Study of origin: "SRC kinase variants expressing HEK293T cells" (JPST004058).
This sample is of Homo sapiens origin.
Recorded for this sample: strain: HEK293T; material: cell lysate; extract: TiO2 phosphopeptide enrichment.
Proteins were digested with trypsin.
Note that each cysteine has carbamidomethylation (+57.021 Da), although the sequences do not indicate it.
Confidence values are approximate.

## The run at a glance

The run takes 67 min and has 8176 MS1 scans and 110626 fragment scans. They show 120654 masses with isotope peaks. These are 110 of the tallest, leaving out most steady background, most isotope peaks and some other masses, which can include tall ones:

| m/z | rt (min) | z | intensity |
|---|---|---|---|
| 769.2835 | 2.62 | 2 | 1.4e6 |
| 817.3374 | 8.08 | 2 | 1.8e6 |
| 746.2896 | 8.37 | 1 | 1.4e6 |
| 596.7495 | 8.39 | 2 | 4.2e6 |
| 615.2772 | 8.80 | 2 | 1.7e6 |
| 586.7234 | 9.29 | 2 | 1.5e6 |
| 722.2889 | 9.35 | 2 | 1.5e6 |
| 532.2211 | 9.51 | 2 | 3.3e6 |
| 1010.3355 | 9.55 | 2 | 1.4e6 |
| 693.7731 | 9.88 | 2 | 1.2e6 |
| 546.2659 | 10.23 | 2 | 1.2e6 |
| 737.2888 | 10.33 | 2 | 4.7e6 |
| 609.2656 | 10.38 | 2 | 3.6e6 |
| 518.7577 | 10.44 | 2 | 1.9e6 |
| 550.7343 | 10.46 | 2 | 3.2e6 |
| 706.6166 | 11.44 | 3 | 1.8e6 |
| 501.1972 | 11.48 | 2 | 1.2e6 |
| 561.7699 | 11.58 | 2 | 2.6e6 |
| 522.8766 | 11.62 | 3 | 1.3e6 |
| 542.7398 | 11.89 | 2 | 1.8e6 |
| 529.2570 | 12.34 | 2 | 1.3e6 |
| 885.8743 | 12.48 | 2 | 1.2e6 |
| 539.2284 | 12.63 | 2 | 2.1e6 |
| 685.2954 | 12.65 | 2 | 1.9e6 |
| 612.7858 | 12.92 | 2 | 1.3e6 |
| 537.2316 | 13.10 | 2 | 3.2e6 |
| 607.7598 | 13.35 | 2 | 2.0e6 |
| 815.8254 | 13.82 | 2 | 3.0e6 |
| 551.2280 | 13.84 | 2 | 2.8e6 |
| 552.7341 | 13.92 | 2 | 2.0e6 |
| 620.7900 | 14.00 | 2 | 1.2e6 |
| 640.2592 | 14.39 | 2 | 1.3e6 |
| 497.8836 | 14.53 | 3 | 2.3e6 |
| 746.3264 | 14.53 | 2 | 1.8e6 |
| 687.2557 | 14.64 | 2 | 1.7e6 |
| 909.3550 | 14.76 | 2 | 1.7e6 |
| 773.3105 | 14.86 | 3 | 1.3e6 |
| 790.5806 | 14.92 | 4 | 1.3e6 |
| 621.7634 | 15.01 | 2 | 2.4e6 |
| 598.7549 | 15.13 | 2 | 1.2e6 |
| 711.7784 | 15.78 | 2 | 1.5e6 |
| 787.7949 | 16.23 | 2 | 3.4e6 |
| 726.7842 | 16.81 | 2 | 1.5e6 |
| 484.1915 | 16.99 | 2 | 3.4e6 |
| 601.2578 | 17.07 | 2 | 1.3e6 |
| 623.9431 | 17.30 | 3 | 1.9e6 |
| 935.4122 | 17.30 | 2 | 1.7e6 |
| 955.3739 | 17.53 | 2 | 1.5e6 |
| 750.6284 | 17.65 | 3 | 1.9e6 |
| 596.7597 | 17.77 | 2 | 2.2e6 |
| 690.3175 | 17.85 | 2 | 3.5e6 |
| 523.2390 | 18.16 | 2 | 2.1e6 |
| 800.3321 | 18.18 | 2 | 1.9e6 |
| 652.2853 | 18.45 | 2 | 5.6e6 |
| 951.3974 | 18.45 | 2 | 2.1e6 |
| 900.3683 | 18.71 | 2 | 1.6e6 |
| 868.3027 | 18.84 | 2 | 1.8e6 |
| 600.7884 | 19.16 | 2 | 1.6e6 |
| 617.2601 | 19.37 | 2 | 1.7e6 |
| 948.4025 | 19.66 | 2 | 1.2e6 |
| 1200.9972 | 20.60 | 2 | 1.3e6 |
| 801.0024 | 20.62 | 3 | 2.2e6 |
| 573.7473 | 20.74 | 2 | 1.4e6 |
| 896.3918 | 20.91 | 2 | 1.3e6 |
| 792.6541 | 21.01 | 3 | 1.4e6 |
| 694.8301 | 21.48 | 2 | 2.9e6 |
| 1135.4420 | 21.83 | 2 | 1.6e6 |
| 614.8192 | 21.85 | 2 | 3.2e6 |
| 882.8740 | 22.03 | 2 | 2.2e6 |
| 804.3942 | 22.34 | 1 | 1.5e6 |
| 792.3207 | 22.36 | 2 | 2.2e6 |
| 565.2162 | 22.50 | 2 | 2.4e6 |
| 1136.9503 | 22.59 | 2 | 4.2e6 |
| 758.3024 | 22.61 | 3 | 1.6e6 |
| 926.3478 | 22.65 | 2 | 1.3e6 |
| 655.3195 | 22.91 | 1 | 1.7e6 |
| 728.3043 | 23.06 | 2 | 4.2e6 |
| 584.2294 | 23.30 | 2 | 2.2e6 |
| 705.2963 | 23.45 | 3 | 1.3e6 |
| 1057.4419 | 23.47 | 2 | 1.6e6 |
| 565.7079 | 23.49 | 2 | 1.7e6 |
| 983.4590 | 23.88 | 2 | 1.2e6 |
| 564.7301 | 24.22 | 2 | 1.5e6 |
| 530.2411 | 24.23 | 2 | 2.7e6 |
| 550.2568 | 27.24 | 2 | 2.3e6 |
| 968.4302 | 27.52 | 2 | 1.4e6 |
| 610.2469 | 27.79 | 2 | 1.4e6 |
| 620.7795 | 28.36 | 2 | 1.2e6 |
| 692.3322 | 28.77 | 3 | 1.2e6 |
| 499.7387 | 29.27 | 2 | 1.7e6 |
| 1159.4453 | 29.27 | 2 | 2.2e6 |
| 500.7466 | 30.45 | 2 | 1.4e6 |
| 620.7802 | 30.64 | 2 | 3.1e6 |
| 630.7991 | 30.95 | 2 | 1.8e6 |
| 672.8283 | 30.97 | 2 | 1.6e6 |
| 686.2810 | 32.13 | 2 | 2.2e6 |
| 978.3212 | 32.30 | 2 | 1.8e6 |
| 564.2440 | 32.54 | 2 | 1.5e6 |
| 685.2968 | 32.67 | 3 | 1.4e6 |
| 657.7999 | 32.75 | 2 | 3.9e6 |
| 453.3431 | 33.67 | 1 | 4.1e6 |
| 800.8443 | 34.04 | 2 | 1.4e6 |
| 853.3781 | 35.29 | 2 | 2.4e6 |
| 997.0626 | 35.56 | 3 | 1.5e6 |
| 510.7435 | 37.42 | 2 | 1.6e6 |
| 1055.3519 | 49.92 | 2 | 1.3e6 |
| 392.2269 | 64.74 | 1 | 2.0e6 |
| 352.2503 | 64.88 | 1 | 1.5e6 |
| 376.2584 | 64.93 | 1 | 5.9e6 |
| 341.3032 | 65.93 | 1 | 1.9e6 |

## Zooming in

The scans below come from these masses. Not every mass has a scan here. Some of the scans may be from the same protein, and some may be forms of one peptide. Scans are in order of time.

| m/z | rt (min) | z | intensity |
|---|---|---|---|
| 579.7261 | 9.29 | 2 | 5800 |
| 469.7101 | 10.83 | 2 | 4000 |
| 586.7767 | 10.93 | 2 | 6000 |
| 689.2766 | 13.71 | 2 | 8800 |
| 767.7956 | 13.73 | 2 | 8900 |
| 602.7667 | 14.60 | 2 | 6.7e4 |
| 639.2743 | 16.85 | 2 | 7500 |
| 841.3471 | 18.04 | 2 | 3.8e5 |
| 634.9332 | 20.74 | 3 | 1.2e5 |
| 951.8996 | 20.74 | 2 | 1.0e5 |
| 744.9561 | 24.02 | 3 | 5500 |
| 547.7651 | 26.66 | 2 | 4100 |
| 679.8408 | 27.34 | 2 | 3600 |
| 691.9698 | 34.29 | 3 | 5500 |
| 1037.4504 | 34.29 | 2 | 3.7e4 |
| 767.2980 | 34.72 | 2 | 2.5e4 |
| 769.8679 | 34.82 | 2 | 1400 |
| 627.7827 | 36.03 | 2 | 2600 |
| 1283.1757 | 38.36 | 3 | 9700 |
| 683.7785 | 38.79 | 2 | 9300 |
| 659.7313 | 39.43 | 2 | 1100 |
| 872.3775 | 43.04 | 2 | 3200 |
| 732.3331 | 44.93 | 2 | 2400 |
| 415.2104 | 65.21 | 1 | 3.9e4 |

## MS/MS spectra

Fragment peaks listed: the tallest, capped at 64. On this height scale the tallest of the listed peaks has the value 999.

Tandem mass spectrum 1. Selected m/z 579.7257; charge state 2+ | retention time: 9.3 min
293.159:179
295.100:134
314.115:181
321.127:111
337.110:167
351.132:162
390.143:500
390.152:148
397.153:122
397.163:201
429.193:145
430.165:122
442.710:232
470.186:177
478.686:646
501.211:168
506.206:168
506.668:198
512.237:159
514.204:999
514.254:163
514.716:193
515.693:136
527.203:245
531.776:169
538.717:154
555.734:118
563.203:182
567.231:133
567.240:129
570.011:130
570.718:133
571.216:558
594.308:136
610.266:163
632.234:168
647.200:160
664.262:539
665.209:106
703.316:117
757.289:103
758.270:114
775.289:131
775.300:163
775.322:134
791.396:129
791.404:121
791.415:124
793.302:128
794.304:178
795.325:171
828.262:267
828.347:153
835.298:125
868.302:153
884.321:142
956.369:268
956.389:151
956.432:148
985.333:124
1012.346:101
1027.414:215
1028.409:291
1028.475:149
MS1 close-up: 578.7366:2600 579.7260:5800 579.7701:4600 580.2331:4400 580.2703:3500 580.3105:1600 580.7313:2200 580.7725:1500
Proposed sequence: MAYEHHY(+79.97)K (0.99)
Identified fragments: 514.20 y7++; 478.69 y6++; 571.22 parent-NH3++; 664.26 y4; 390.14 y2; 956.37 y6; 527.20 y3; 1027.41 y7; 506.67 b7++; 501.21 internal AYEH; 647.20 internal EHHY(+79.97); 567.23 internal YEHH; 570.72 parent-H2O++; 775.29 y5-H2O; 793.30 y5; 397.15 y5++; 1012.35 b7

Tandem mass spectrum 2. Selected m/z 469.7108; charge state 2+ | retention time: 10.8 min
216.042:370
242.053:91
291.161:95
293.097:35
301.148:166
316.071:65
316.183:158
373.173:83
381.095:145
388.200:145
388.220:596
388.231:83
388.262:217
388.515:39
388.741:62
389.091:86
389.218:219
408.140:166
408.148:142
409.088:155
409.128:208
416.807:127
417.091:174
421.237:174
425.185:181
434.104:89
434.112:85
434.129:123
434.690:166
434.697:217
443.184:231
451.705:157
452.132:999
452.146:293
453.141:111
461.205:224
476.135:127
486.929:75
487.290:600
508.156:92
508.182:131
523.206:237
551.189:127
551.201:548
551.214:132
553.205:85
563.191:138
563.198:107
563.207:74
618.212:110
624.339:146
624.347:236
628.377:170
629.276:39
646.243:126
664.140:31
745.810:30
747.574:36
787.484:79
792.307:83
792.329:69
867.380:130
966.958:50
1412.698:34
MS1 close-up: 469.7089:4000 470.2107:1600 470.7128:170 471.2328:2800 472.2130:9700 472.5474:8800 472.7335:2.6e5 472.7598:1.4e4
Proposed sequence: AY(+79.97)HVPSGK (0.99)
Identified fragments: 452.13 b3; 487.29 y5; 388.22 y4; 551.20 b4; 216.04 immonium Y(ph); 523.21 a4; 624.35 y6; 461.21 parent-NH3++; 425.19 y7-H2O++; 867.38 y7; 434.13 b3-H2O; 291.16 y3; 792.31 b7

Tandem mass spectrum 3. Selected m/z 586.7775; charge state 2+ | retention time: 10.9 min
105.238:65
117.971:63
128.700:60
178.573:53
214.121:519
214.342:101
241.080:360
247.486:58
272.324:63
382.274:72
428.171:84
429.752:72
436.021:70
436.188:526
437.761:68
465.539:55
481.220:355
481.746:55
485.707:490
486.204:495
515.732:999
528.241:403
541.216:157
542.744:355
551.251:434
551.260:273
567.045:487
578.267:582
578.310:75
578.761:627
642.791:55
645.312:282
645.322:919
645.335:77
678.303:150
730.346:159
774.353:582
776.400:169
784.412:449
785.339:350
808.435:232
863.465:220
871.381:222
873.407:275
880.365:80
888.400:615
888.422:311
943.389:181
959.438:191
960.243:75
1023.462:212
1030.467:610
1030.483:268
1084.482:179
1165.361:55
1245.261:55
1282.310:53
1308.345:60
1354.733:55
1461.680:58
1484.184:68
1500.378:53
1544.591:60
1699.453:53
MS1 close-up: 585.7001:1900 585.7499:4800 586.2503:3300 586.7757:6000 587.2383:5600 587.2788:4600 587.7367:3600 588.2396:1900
Proposed sequence: AAAANEVY(+79.97)KR (0.99)
Identified fragments: 515.73 y8++; 888.40 y6; 1030.47 y8; 578.27 parent-NH3++; 774.35 y5; 436.19 y6-NH3++; 214.12 b3; 528.24 b6; 542.74 y9-NH3++; 645.31 y4; 551.26 y9++; 871.38 y6-NH3; 959.44 y7; 1084.48 y9-NH3

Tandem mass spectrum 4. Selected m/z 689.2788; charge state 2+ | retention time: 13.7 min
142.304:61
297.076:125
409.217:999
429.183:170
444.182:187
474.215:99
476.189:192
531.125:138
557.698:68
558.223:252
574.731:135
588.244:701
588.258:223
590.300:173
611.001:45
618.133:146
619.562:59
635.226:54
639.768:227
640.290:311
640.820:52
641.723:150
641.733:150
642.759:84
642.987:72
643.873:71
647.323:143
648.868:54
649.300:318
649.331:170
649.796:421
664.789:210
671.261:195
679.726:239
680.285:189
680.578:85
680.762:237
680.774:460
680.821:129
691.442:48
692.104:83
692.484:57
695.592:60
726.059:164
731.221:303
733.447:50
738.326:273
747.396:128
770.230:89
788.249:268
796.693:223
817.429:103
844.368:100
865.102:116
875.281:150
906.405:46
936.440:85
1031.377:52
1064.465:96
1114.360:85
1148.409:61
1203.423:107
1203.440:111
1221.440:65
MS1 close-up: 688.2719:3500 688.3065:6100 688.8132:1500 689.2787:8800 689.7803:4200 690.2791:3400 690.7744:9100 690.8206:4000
Proposed sequence: SDY(+79.97)DGIGSRGDR (0.99)
Identified fragments: 409.22 y8++; 588.24 y10++; 640.29 parent-H3PO4++; 731.22 b6; 788.25 b7; 680.76 parent-NH3++; 590.30 y5; 875.28 b8; 647.32 y6; 1203.44 b11; 817.43 y8; 770.23 b7-H2O; 1031.38 b9

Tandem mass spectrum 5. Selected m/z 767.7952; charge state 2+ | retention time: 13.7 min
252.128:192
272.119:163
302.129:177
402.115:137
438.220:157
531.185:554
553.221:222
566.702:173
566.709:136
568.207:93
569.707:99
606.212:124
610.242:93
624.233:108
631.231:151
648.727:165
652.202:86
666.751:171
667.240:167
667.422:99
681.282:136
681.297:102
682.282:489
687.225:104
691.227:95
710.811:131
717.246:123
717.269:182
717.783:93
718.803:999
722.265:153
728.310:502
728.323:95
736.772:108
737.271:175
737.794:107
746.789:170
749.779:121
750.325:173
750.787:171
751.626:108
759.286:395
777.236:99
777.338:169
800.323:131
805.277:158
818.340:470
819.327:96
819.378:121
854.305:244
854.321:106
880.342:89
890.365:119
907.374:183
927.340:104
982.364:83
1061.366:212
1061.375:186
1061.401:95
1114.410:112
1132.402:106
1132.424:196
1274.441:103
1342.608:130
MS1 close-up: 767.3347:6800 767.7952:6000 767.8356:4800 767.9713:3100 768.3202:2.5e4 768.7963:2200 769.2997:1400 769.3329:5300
Proposed sequence: TTAEAY(+79.97)HAGMCSR (0.99)
Identified fragments: 718.80 parent-H3PO4++; 531.19 y8++; 818.34 y7; 759.29 parent-NH3++; 854.31 b7; 553.22 y4; 1061.37 y8; 717.27 y12++; 666.75 y11++; 631.23 y10++; 566.71 y9++; 681.28 y6; 800.32 y7-H2O; 717.25 b6; 1132.40 y9; 610.24 y5; 982.36 b9

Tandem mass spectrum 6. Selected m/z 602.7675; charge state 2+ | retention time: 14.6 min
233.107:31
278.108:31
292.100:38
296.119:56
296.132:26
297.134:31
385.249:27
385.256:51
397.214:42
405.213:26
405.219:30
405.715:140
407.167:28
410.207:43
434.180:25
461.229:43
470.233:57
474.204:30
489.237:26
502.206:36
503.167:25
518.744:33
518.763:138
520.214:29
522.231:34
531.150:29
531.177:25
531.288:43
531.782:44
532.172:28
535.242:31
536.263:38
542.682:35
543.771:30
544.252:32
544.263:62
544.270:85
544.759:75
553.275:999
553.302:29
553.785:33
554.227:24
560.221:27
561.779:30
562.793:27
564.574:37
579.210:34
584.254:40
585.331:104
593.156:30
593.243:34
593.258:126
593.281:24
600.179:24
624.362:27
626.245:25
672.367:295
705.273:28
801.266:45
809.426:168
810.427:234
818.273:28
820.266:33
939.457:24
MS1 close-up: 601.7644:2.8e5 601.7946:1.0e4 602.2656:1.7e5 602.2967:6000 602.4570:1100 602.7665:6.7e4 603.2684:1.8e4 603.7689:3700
Proposed sequence: unidentified

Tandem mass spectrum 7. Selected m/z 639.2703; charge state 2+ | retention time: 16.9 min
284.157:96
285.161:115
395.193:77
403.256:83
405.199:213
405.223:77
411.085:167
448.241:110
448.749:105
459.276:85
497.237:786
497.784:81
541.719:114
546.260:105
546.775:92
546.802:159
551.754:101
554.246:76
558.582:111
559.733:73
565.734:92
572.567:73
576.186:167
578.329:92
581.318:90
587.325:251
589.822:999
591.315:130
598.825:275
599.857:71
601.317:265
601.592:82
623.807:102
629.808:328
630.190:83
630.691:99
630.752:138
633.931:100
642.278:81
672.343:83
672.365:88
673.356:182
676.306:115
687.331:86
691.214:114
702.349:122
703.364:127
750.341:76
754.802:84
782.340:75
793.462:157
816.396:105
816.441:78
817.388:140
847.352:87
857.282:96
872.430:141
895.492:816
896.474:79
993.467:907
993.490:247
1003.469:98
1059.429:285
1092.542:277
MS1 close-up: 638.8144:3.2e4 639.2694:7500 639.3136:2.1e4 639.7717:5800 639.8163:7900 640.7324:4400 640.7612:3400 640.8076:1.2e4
Proposed sequence: FAY(+79.97)NDQGQVR (0.90)
Identified fragments: 1059.43 y8; 587.33 y5; 576.19 b4; 630.75 parent-NH3++; 702.35 y6; 691.21 b5; 816.40 y7; 565.73 y9++; 459.28 y4

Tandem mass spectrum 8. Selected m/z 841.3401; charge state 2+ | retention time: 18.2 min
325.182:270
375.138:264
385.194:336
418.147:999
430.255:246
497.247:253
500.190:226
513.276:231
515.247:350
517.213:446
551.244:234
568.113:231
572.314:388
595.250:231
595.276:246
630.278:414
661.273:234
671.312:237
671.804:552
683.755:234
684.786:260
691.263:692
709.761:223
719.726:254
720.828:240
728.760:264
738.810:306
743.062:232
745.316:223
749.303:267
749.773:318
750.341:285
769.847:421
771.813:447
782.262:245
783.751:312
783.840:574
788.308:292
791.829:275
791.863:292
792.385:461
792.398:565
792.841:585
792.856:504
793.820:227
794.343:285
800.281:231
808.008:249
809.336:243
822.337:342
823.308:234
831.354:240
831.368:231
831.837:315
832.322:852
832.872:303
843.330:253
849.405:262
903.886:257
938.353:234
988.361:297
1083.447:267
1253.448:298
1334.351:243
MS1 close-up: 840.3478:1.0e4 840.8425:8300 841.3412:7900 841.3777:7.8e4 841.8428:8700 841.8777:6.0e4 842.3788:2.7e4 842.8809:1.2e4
Proposed sequence: ALDQSDNDM(+15.99)SAVY(+79.97)R via the M+1 peak (0.98)
Identified fragments: 418.15 y2; 832.32 parent-NH3++; 691.26 y11++; 517.21 y3; 630.28 b6; 515.25 b5; 822.34 y6; 831.84 parent-H2O++; 1253.45 y10; 988.36 b9-H2O; 791.83 parent-H3PO4++; 500.19 y3-NH3

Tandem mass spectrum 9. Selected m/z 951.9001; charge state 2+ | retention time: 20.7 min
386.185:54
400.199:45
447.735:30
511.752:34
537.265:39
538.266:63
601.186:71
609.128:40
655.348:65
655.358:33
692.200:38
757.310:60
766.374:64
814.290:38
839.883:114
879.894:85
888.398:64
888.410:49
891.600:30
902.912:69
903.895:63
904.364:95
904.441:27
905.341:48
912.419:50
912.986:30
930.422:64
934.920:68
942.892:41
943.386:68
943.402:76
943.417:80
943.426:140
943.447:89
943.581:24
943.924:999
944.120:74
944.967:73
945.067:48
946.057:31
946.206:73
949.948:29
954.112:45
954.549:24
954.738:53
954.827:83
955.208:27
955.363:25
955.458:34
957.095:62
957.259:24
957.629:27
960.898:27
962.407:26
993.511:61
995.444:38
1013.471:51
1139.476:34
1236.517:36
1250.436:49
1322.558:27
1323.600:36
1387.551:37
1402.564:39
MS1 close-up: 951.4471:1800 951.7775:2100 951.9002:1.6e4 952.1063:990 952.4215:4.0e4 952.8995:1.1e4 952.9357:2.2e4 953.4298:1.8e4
Proposed sequence: RNEGVVGGEDY(+79.97)EEVDR (0.60); else none of these (0.40)
Identified fragments: 943.40 parent-H2O++ 13C; 902.91 parent-H3PO4++; 943.39 parent-NH3++; 655.35 b6; 538.27 b5-H2O; 1013.47 b10; 400.20 b3; 942.89 parent-H2O++; 995.44 b10-H2O

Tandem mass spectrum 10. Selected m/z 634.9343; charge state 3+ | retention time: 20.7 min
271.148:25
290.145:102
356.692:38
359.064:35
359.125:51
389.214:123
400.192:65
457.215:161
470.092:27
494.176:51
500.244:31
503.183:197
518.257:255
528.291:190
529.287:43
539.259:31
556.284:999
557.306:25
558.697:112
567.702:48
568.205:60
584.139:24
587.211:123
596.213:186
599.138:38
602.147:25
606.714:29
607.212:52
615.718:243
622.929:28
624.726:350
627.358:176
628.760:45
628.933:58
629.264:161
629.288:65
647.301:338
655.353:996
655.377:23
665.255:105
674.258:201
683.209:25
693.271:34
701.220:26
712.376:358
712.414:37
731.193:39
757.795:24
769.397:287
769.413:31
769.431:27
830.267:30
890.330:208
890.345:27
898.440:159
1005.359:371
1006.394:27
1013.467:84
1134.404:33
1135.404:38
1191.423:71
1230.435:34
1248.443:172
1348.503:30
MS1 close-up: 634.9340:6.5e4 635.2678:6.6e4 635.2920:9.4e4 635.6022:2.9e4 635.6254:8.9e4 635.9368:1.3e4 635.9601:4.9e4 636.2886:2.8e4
Proposed sequence: RNEGVVGGEDY(+79.97)EEVDR (0.99)
Identified fragments: 556.28 b5; 655.35 b6; 1005.36 y7; 712.38 b7; 624.73 y10++; 647.30 y5; 769.40 b8; 518.26 y4; 615.72 y10-H2O++; 890.33 y6; 674.26 y11++; 503.18 y7++; 528.29 a5; 596.21 y9++; 627.36 a6; 1248.44 y10; 457.22 b4; 629.26 parent-NH3+++; 898.44 b9; 389.21 y3; 587.21 y9-H2O++; 558.70 y8-H2O++; 665.26 y11-H2O++; 290.15 y2; 1013.47 b10; 1191.42 y9; 629.29 y5-H2O; 400.19 b3; 568.21 y8++ 13C; 628.93 parent-H2O+++; 494.18 y7-H2O++; 567.70 y8++; 628.76 b11++; 1135.40 y8 13C; 356.69 b7++; 359.06 internal DY(+79.97); 693.27 b12++; 1230.44 y10-H2O; 1134.40 y8; 500.24 y4-H2O; 539.26 b5-NH3; 271.15 b2; 757.80 b13++

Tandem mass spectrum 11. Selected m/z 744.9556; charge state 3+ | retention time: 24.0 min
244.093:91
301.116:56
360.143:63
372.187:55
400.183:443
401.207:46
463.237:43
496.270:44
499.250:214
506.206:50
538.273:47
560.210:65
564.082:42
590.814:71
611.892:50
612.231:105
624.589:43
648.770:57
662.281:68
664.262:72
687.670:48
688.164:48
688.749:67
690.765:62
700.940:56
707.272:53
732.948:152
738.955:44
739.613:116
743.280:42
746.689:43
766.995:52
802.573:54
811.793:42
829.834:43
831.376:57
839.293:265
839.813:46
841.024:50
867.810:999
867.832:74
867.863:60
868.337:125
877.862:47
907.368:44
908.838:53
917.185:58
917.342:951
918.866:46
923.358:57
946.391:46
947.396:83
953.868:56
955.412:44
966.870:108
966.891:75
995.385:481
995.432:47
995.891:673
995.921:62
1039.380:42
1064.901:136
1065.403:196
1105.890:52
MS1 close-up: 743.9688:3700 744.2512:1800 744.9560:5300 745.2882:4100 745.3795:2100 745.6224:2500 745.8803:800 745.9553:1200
Proposed sequence: NEGVVGGEDY(+79.97)EEVDRY(+79.97)SR (0.70); else NEGVVGGEDYEEVDRY(+79.97)S(+79.97)R (0.10); else NEGVVGGEDY(+79.97)EEVDRYS(+79.97)R (0.10)
Too few site-determining ions to place the modification firmly.
Identified fragments under the best match: 867.81 y13++; 917.34 y14++; 995.89 y16++ 13C; 995.39 y16++; 400.18 b4; 839.29 y12++; 499.25 b5; 966.87 y15++; 244.09 b2; 688.75 y9++; 301.12 b3; 372.19 a4; 908.84 y14-NH3++; 738.96 parent-H2O+++

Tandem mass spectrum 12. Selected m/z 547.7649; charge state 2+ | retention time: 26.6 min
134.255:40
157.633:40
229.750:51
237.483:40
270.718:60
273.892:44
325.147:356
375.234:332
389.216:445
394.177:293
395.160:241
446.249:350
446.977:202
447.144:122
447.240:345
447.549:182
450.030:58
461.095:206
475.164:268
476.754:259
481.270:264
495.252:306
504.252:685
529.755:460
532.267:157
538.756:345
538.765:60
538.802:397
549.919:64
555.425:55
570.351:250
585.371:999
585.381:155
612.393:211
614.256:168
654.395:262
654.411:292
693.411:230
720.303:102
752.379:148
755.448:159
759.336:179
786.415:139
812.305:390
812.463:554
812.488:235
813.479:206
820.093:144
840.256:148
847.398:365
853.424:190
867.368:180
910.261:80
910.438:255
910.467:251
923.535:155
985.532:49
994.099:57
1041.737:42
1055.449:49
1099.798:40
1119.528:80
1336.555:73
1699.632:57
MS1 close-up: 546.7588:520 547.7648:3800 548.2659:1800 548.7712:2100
Proposed sequence: SPGTS(+79.97)PLLSR (0.99)
Identified fragments: 585.37 y5; 504.25 y9++; 812.46 y8-H3PO4; 325.15 b4-H2O; 538.76 parent-H2O++; 375.23 y3; 495.25 y9-H2O++; 654.40 y6-H3PO4; 910.44 y8; 853.42 y7; 755.45 y7-H3PO4; 752.38 y6; 720.30 b7

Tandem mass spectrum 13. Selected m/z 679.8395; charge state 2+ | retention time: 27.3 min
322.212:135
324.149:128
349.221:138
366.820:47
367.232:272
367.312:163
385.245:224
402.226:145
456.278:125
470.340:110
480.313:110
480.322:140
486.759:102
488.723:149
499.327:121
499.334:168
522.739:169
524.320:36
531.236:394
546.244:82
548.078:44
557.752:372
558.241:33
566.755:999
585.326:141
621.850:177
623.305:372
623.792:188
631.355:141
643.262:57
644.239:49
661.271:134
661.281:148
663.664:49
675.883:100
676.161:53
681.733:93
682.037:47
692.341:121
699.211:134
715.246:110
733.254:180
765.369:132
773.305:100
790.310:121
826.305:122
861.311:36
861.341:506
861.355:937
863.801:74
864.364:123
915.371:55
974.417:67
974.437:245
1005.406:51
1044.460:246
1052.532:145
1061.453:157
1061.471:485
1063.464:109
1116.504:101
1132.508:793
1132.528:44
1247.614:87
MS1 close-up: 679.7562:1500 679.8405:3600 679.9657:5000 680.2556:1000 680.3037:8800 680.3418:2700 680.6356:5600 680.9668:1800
Proposed sequence: LLASIAEDY(+79.97)RK (0.99)
Identified fragments: 566.76 y9++; 861.36 y6; 1132.51 y9; 1061.47 y8; 531.24 y8++; 557.75 y9-H2O++; 623.31 y10++; 367.23 b4-H2O; 974.44 y7; 385.25 b4; 480.32 b5-H2O; 661.27 y4; 790.31 y5; 546.24 y3; 643.26 y4-H2O; 644.24 y4-NH3; 558.24 y9-NH3++

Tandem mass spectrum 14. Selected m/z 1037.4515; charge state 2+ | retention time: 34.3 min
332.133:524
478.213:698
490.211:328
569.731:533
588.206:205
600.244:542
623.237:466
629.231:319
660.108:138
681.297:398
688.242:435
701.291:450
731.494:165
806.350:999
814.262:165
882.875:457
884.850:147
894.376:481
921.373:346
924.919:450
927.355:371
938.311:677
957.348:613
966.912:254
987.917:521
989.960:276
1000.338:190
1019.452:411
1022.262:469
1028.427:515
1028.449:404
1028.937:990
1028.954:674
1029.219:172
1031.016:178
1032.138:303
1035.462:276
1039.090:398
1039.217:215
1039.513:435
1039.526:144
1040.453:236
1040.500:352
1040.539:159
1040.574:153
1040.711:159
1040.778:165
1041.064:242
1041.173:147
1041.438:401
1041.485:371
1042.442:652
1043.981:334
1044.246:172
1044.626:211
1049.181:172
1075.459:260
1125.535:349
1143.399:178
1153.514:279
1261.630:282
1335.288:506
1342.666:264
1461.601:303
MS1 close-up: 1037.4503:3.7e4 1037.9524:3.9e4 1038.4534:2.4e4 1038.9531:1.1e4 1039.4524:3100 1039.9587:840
Proposed sequence: (-17.03)-QDTKY(+79.97)DLILDEQAEDSK (0.90)
Identified fragments: 806.35 y7; 1028.94 parent-NH3++; 478.21 y4; 1028.95 parent-H2O++ 13C; 1028.45 parent-H2O++; 921.37 y8; 1153.51 b9; 814.26 b6

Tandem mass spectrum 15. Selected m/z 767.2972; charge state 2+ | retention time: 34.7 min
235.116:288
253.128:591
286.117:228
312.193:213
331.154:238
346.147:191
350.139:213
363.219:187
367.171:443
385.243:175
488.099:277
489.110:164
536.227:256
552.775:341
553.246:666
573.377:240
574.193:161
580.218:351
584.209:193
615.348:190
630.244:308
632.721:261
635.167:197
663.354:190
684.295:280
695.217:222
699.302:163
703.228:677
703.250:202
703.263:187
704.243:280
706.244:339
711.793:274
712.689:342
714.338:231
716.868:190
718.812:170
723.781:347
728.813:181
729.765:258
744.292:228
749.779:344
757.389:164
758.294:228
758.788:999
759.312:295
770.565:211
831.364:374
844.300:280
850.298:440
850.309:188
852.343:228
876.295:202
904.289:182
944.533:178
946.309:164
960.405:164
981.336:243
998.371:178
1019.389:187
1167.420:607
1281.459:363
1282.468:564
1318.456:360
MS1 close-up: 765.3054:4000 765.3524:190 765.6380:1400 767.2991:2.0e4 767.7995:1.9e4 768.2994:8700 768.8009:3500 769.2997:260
Proposed sequence: SKDY(+79.97)EFMWNPH (0.99)
Identified fragments: 758.79 parent-NH3++; 703.23 b5; 553.25 y4; 1167.42 b8; 253.13 y2; 1282.47 b9 13C; 367.17 y3; 850.30 b6; 831.36 y6; 1281.46 b9; 1318.46 y9; 723.78 y10++; 235.12 y2-H2O; 684.30 y5; 632.72 b9-NH3++; 536.23 y4-NH3; 981.34 b7; 758.29 parent-H2O++; 350.14 y3-NH3; 584.21 b8++; 960.41 y7; 574.19 b4

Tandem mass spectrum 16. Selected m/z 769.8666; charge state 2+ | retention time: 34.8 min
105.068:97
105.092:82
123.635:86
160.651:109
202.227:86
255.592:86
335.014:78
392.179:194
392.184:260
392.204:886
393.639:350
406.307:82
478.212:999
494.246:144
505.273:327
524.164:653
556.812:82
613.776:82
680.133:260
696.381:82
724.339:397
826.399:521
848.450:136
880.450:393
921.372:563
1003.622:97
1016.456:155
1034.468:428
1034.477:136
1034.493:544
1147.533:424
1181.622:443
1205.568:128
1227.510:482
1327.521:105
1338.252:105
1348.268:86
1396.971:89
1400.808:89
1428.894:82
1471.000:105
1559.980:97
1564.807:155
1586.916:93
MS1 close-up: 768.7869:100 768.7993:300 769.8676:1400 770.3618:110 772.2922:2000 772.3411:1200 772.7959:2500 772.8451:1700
Proposed sequence: YDLILDEQAEDSK (0.90)
Identified fragments: 478.21 y4; 921.37 y8; 1034.47 y9; 1147.53 y10; 505.27 b4; 392.18 b3; 1016.46 y9-H2O

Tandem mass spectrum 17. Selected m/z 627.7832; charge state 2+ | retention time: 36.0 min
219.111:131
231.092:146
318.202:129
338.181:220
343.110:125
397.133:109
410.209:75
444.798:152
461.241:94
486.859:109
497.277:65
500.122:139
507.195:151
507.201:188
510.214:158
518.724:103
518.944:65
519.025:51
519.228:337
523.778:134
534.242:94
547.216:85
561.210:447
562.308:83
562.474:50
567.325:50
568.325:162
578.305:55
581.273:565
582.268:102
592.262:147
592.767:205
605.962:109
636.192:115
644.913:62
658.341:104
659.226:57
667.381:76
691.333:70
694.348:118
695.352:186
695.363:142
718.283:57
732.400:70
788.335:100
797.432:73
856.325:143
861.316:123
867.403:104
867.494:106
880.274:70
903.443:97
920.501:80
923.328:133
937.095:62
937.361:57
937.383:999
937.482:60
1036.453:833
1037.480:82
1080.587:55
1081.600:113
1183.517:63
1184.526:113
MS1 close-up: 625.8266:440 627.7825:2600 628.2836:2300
Proposed sequence: AFVY(+79.97)INEYR (0.99)
Identified fragments: 937.38 y6; 1036.45 y7; 581.27 y4; 561.21 b4; 338.18 y2; 592.77 y8++ 13C; 510.21 y7-NH3++; 592.26 y8++; 219.11 b2; 694.35 y5; 518.72 y7++; 788.34 b6; 1183.52 y8

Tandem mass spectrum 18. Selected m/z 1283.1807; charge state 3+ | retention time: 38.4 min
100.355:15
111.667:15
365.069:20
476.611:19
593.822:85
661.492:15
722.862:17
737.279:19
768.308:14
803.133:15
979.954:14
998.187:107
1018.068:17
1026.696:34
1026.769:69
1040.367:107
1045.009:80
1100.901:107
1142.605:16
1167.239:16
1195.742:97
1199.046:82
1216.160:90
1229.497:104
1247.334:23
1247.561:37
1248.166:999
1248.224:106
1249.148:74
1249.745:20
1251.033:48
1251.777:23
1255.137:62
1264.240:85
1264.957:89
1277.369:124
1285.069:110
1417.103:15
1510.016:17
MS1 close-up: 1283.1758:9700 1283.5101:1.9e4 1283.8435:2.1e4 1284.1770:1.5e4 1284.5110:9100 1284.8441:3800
Proposed sequence: none found

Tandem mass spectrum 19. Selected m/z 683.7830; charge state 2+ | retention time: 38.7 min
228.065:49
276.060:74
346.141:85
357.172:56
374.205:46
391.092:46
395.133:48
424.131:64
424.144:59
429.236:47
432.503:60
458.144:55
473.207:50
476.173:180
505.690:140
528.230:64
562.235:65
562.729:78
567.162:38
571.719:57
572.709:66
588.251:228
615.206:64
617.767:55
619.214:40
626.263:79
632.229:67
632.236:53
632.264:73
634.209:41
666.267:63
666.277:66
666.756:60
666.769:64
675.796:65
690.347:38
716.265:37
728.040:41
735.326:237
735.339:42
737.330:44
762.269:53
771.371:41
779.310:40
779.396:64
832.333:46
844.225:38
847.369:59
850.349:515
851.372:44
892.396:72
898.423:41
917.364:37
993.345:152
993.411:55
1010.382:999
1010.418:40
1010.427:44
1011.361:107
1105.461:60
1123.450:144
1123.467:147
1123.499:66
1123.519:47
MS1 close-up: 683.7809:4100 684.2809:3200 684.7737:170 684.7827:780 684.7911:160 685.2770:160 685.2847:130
Proposed sequence: DQICDFLY(+79.97)GR (0.99)
Identified fragments: 1010.38 y7; 850.35 y6; 735.33 y5; 588.25 y4; 993.35 y7-NH3; 1123.47 y8; 505.69 y7++; 626.26 y9++; 892.40 b7; 562.24 y8++; 615.21 b5-NH3; 1105.46 y8-H2O; 357.17 b3; 458.14 y3-NH3; 632.24 b5; 762.27 b6-NH3; 832.33 y6-H2O; 619.21 internal DFLY(+79.97); 779.31 b6

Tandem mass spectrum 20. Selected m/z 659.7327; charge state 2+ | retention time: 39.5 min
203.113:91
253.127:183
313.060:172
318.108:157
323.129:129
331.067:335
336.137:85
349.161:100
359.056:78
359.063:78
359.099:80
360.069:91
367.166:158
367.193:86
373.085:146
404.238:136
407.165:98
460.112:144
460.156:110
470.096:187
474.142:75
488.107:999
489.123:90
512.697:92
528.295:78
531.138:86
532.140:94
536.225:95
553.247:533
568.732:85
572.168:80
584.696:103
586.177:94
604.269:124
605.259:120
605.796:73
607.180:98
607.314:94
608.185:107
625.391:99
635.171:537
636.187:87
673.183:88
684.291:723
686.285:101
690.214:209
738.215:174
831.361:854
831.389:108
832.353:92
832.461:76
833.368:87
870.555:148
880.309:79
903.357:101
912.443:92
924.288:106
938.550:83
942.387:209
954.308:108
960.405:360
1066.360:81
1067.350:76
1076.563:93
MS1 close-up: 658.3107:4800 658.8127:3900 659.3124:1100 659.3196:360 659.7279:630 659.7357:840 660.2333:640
Compared with scan 15, the neutral mass is about 215.13 Da lighter. Recurring here: scan 15's y2, y3, y4, y5, y6 and y7. Moved by the same mass: that scan's b4 to 359.06 (b2 here), b5 to 488.11 (b3 here), b6 to 635.17 (b4 here).
Proposed sequence: DY(+79.97)EFMWNPH (0.99)
Identified fragments: 488.11 b3; 831.36 y6; 684.29 y5; 635.17 b4; 553.25 y4; 960.41 y7; 331.07 a2; 942.39 y7-H2O; 470.10 b3-H2O; 253.13 y2; 367.17 y3; 460.11 a3; 349.16 y3-H2O; 607.18 a4; 536.23 y4-NH3; 359.06 b2

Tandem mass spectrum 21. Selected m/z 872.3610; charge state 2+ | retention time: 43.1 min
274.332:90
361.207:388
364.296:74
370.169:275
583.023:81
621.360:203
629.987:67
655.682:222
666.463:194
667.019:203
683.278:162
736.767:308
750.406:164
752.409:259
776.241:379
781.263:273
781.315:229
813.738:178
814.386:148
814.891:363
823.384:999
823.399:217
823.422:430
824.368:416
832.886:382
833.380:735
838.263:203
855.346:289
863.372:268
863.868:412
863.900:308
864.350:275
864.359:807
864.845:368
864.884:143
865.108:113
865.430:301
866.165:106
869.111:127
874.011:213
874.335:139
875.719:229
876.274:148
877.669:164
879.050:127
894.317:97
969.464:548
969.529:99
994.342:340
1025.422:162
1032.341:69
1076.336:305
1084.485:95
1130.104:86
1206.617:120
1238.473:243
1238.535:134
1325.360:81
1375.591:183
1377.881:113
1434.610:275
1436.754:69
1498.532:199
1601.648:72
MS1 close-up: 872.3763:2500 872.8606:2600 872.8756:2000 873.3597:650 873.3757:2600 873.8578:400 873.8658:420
Proposed sequence: unknown

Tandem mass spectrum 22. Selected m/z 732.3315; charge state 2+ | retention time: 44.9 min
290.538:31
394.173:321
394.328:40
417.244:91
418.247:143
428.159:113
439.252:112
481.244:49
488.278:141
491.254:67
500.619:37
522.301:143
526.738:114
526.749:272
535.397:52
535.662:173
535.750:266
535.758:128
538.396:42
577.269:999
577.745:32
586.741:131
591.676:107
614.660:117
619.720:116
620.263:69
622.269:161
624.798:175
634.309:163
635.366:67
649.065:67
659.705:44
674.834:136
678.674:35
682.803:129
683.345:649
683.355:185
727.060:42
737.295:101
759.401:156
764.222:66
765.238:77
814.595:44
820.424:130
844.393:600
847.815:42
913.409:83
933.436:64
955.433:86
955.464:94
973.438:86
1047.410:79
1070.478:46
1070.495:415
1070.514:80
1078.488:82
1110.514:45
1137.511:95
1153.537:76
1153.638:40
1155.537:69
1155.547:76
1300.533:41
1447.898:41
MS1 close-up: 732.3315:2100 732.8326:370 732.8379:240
Proposed sequence: VLT(+79.97)PELY(+79.97)AELR (0.99)
Identified fragments: 577.27 y9-H3PO4++; 683.35 parent-H3PO4++; 844.39 y6; 1070.50 y8; 394.17 b3; 526.75 y8-H2O++; 535.75 y8++; 522.30 b5-H3PO4; 488.28 y4; 682.80 y10++; 428.16 internal LY(+79.97)A; 417.24 y3; 955.43 y7-H2O; 973.44 y7; 1078.49 b9-H3PO4; 1047.41 b8; 1153.54 y9-H3PO4; 620.26 b5; 635.37 b6-H3PO4

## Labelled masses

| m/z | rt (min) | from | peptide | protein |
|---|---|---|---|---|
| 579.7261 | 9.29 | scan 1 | MAYEHHY(+79.97)K | DDX3X (or a close relative) |
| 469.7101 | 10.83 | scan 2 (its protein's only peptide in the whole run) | AY(+79.97)HVPSGK | MAP2K5 (rests on one peptide) |
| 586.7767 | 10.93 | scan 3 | AAAANEVY(+79.97)KR | GLYR1 |
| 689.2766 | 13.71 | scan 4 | SDY(+79.97)DGIGSRGDR | DDX3X |
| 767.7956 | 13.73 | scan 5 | TTAEAY(+79.97)HAGMCSR | RECQL4 |
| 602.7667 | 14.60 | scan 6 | unknown | - |
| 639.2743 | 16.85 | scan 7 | FAY(+79.97)NDQGQVR | SUV39H1 |
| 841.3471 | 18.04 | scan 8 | ALDQSDNDM(+15.99)SAVY(+79.97)R via the M+1 peak | GLYR1 |
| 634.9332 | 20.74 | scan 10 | RNEGVVGGEDY(+79.97)EEVDR | ZNF598 |
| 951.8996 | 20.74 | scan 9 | RNEGVVGGEDY(+79.97)EEVDR (uncertain) | ZNF598, if the peptide is right |
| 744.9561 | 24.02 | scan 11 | NEGVVGGEDY(+79.97)EEVDRY(+79.97)SR (site uncertain) | ZNF598 |
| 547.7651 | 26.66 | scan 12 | SPGTS(+79.97)PLLSR | LARP6 |
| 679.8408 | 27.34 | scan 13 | LLASIAEDY(+79.97)RK | GAPVD1 |
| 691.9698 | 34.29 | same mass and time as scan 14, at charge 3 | (-17.03)-QDTKY(+79.97)DLILDEQAEDSK | PPIL4 |
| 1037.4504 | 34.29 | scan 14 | (-17.03)-QDTKY(+79.97)DLILDEQAEDSK | PPIL4 |
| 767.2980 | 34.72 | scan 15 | SKDY(+79.97)EFMWNPH | CKB |
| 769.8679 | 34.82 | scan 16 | YDLILDEQAEDSK | PPIL4 |
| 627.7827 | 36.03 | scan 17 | AFVY(+79.97)INEYR | SUV39H1 |
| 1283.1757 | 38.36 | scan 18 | unknown | - |
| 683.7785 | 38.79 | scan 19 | DQICDFLY(+79.97)GR | RECQL4 |
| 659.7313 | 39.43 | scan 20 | DY(+79.97)EFMWNPH | CKB |
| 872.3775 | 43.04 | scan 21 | unknown | - |
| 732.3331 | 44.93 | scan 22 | VLT(+79.97)PELY(+79.97)AELR | CKB |
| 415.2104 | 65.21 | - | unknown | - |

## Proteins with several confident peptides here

- Scans 1 and 4: 2 peptides of ATP-dependent RNA helicase DDX3X (DDX3X, O00571). These scans cover residues 102-113 and 574-581 of its 662 residues. 1 of the peptides could also come from a close relative.
- Scans 3 and 8: 2 peptides of Cytokine-like nuclear factor N-PAC (GLYR1, Q49A26). These scans cover residues 524-533 and 536-549 of its 553 residues.
- Scans 5 and 19: 2 peptides of ATP-dependent DNA helicase Q4 (RECQL4, O94761). These scans cover residues 739-751 and 1049-1058 of its 1208 residues.
- Scans 7 and 17: 2 peptides of Histone-lysine N-methyltransferase SUV39H1 (SUV39H1, O43463). These scans cover residues 159-167 and 203-212 of its 412 residues.
- Scans 10 and 11: 2 peptides of E3 ubiquitin-protein ligase ZNF598 (ZNF598, Q86UK7). These scans cover residues 296-314 of its 904 residues. Scan 9 may belong here too.
- Scans 14 and 16: 2 peptides of Peptidyl-prolyl cis-trans isomerase-like 4 (PPIL4, Q8WUA2). These scans cover residues 359-375 of its 492 residues.
- Scans 15, 20 and 22: 3 peptides of Creatine kinase B-type (CKB, P12277). These scans cover residues 33-43 and 266-276 of its 381 residues.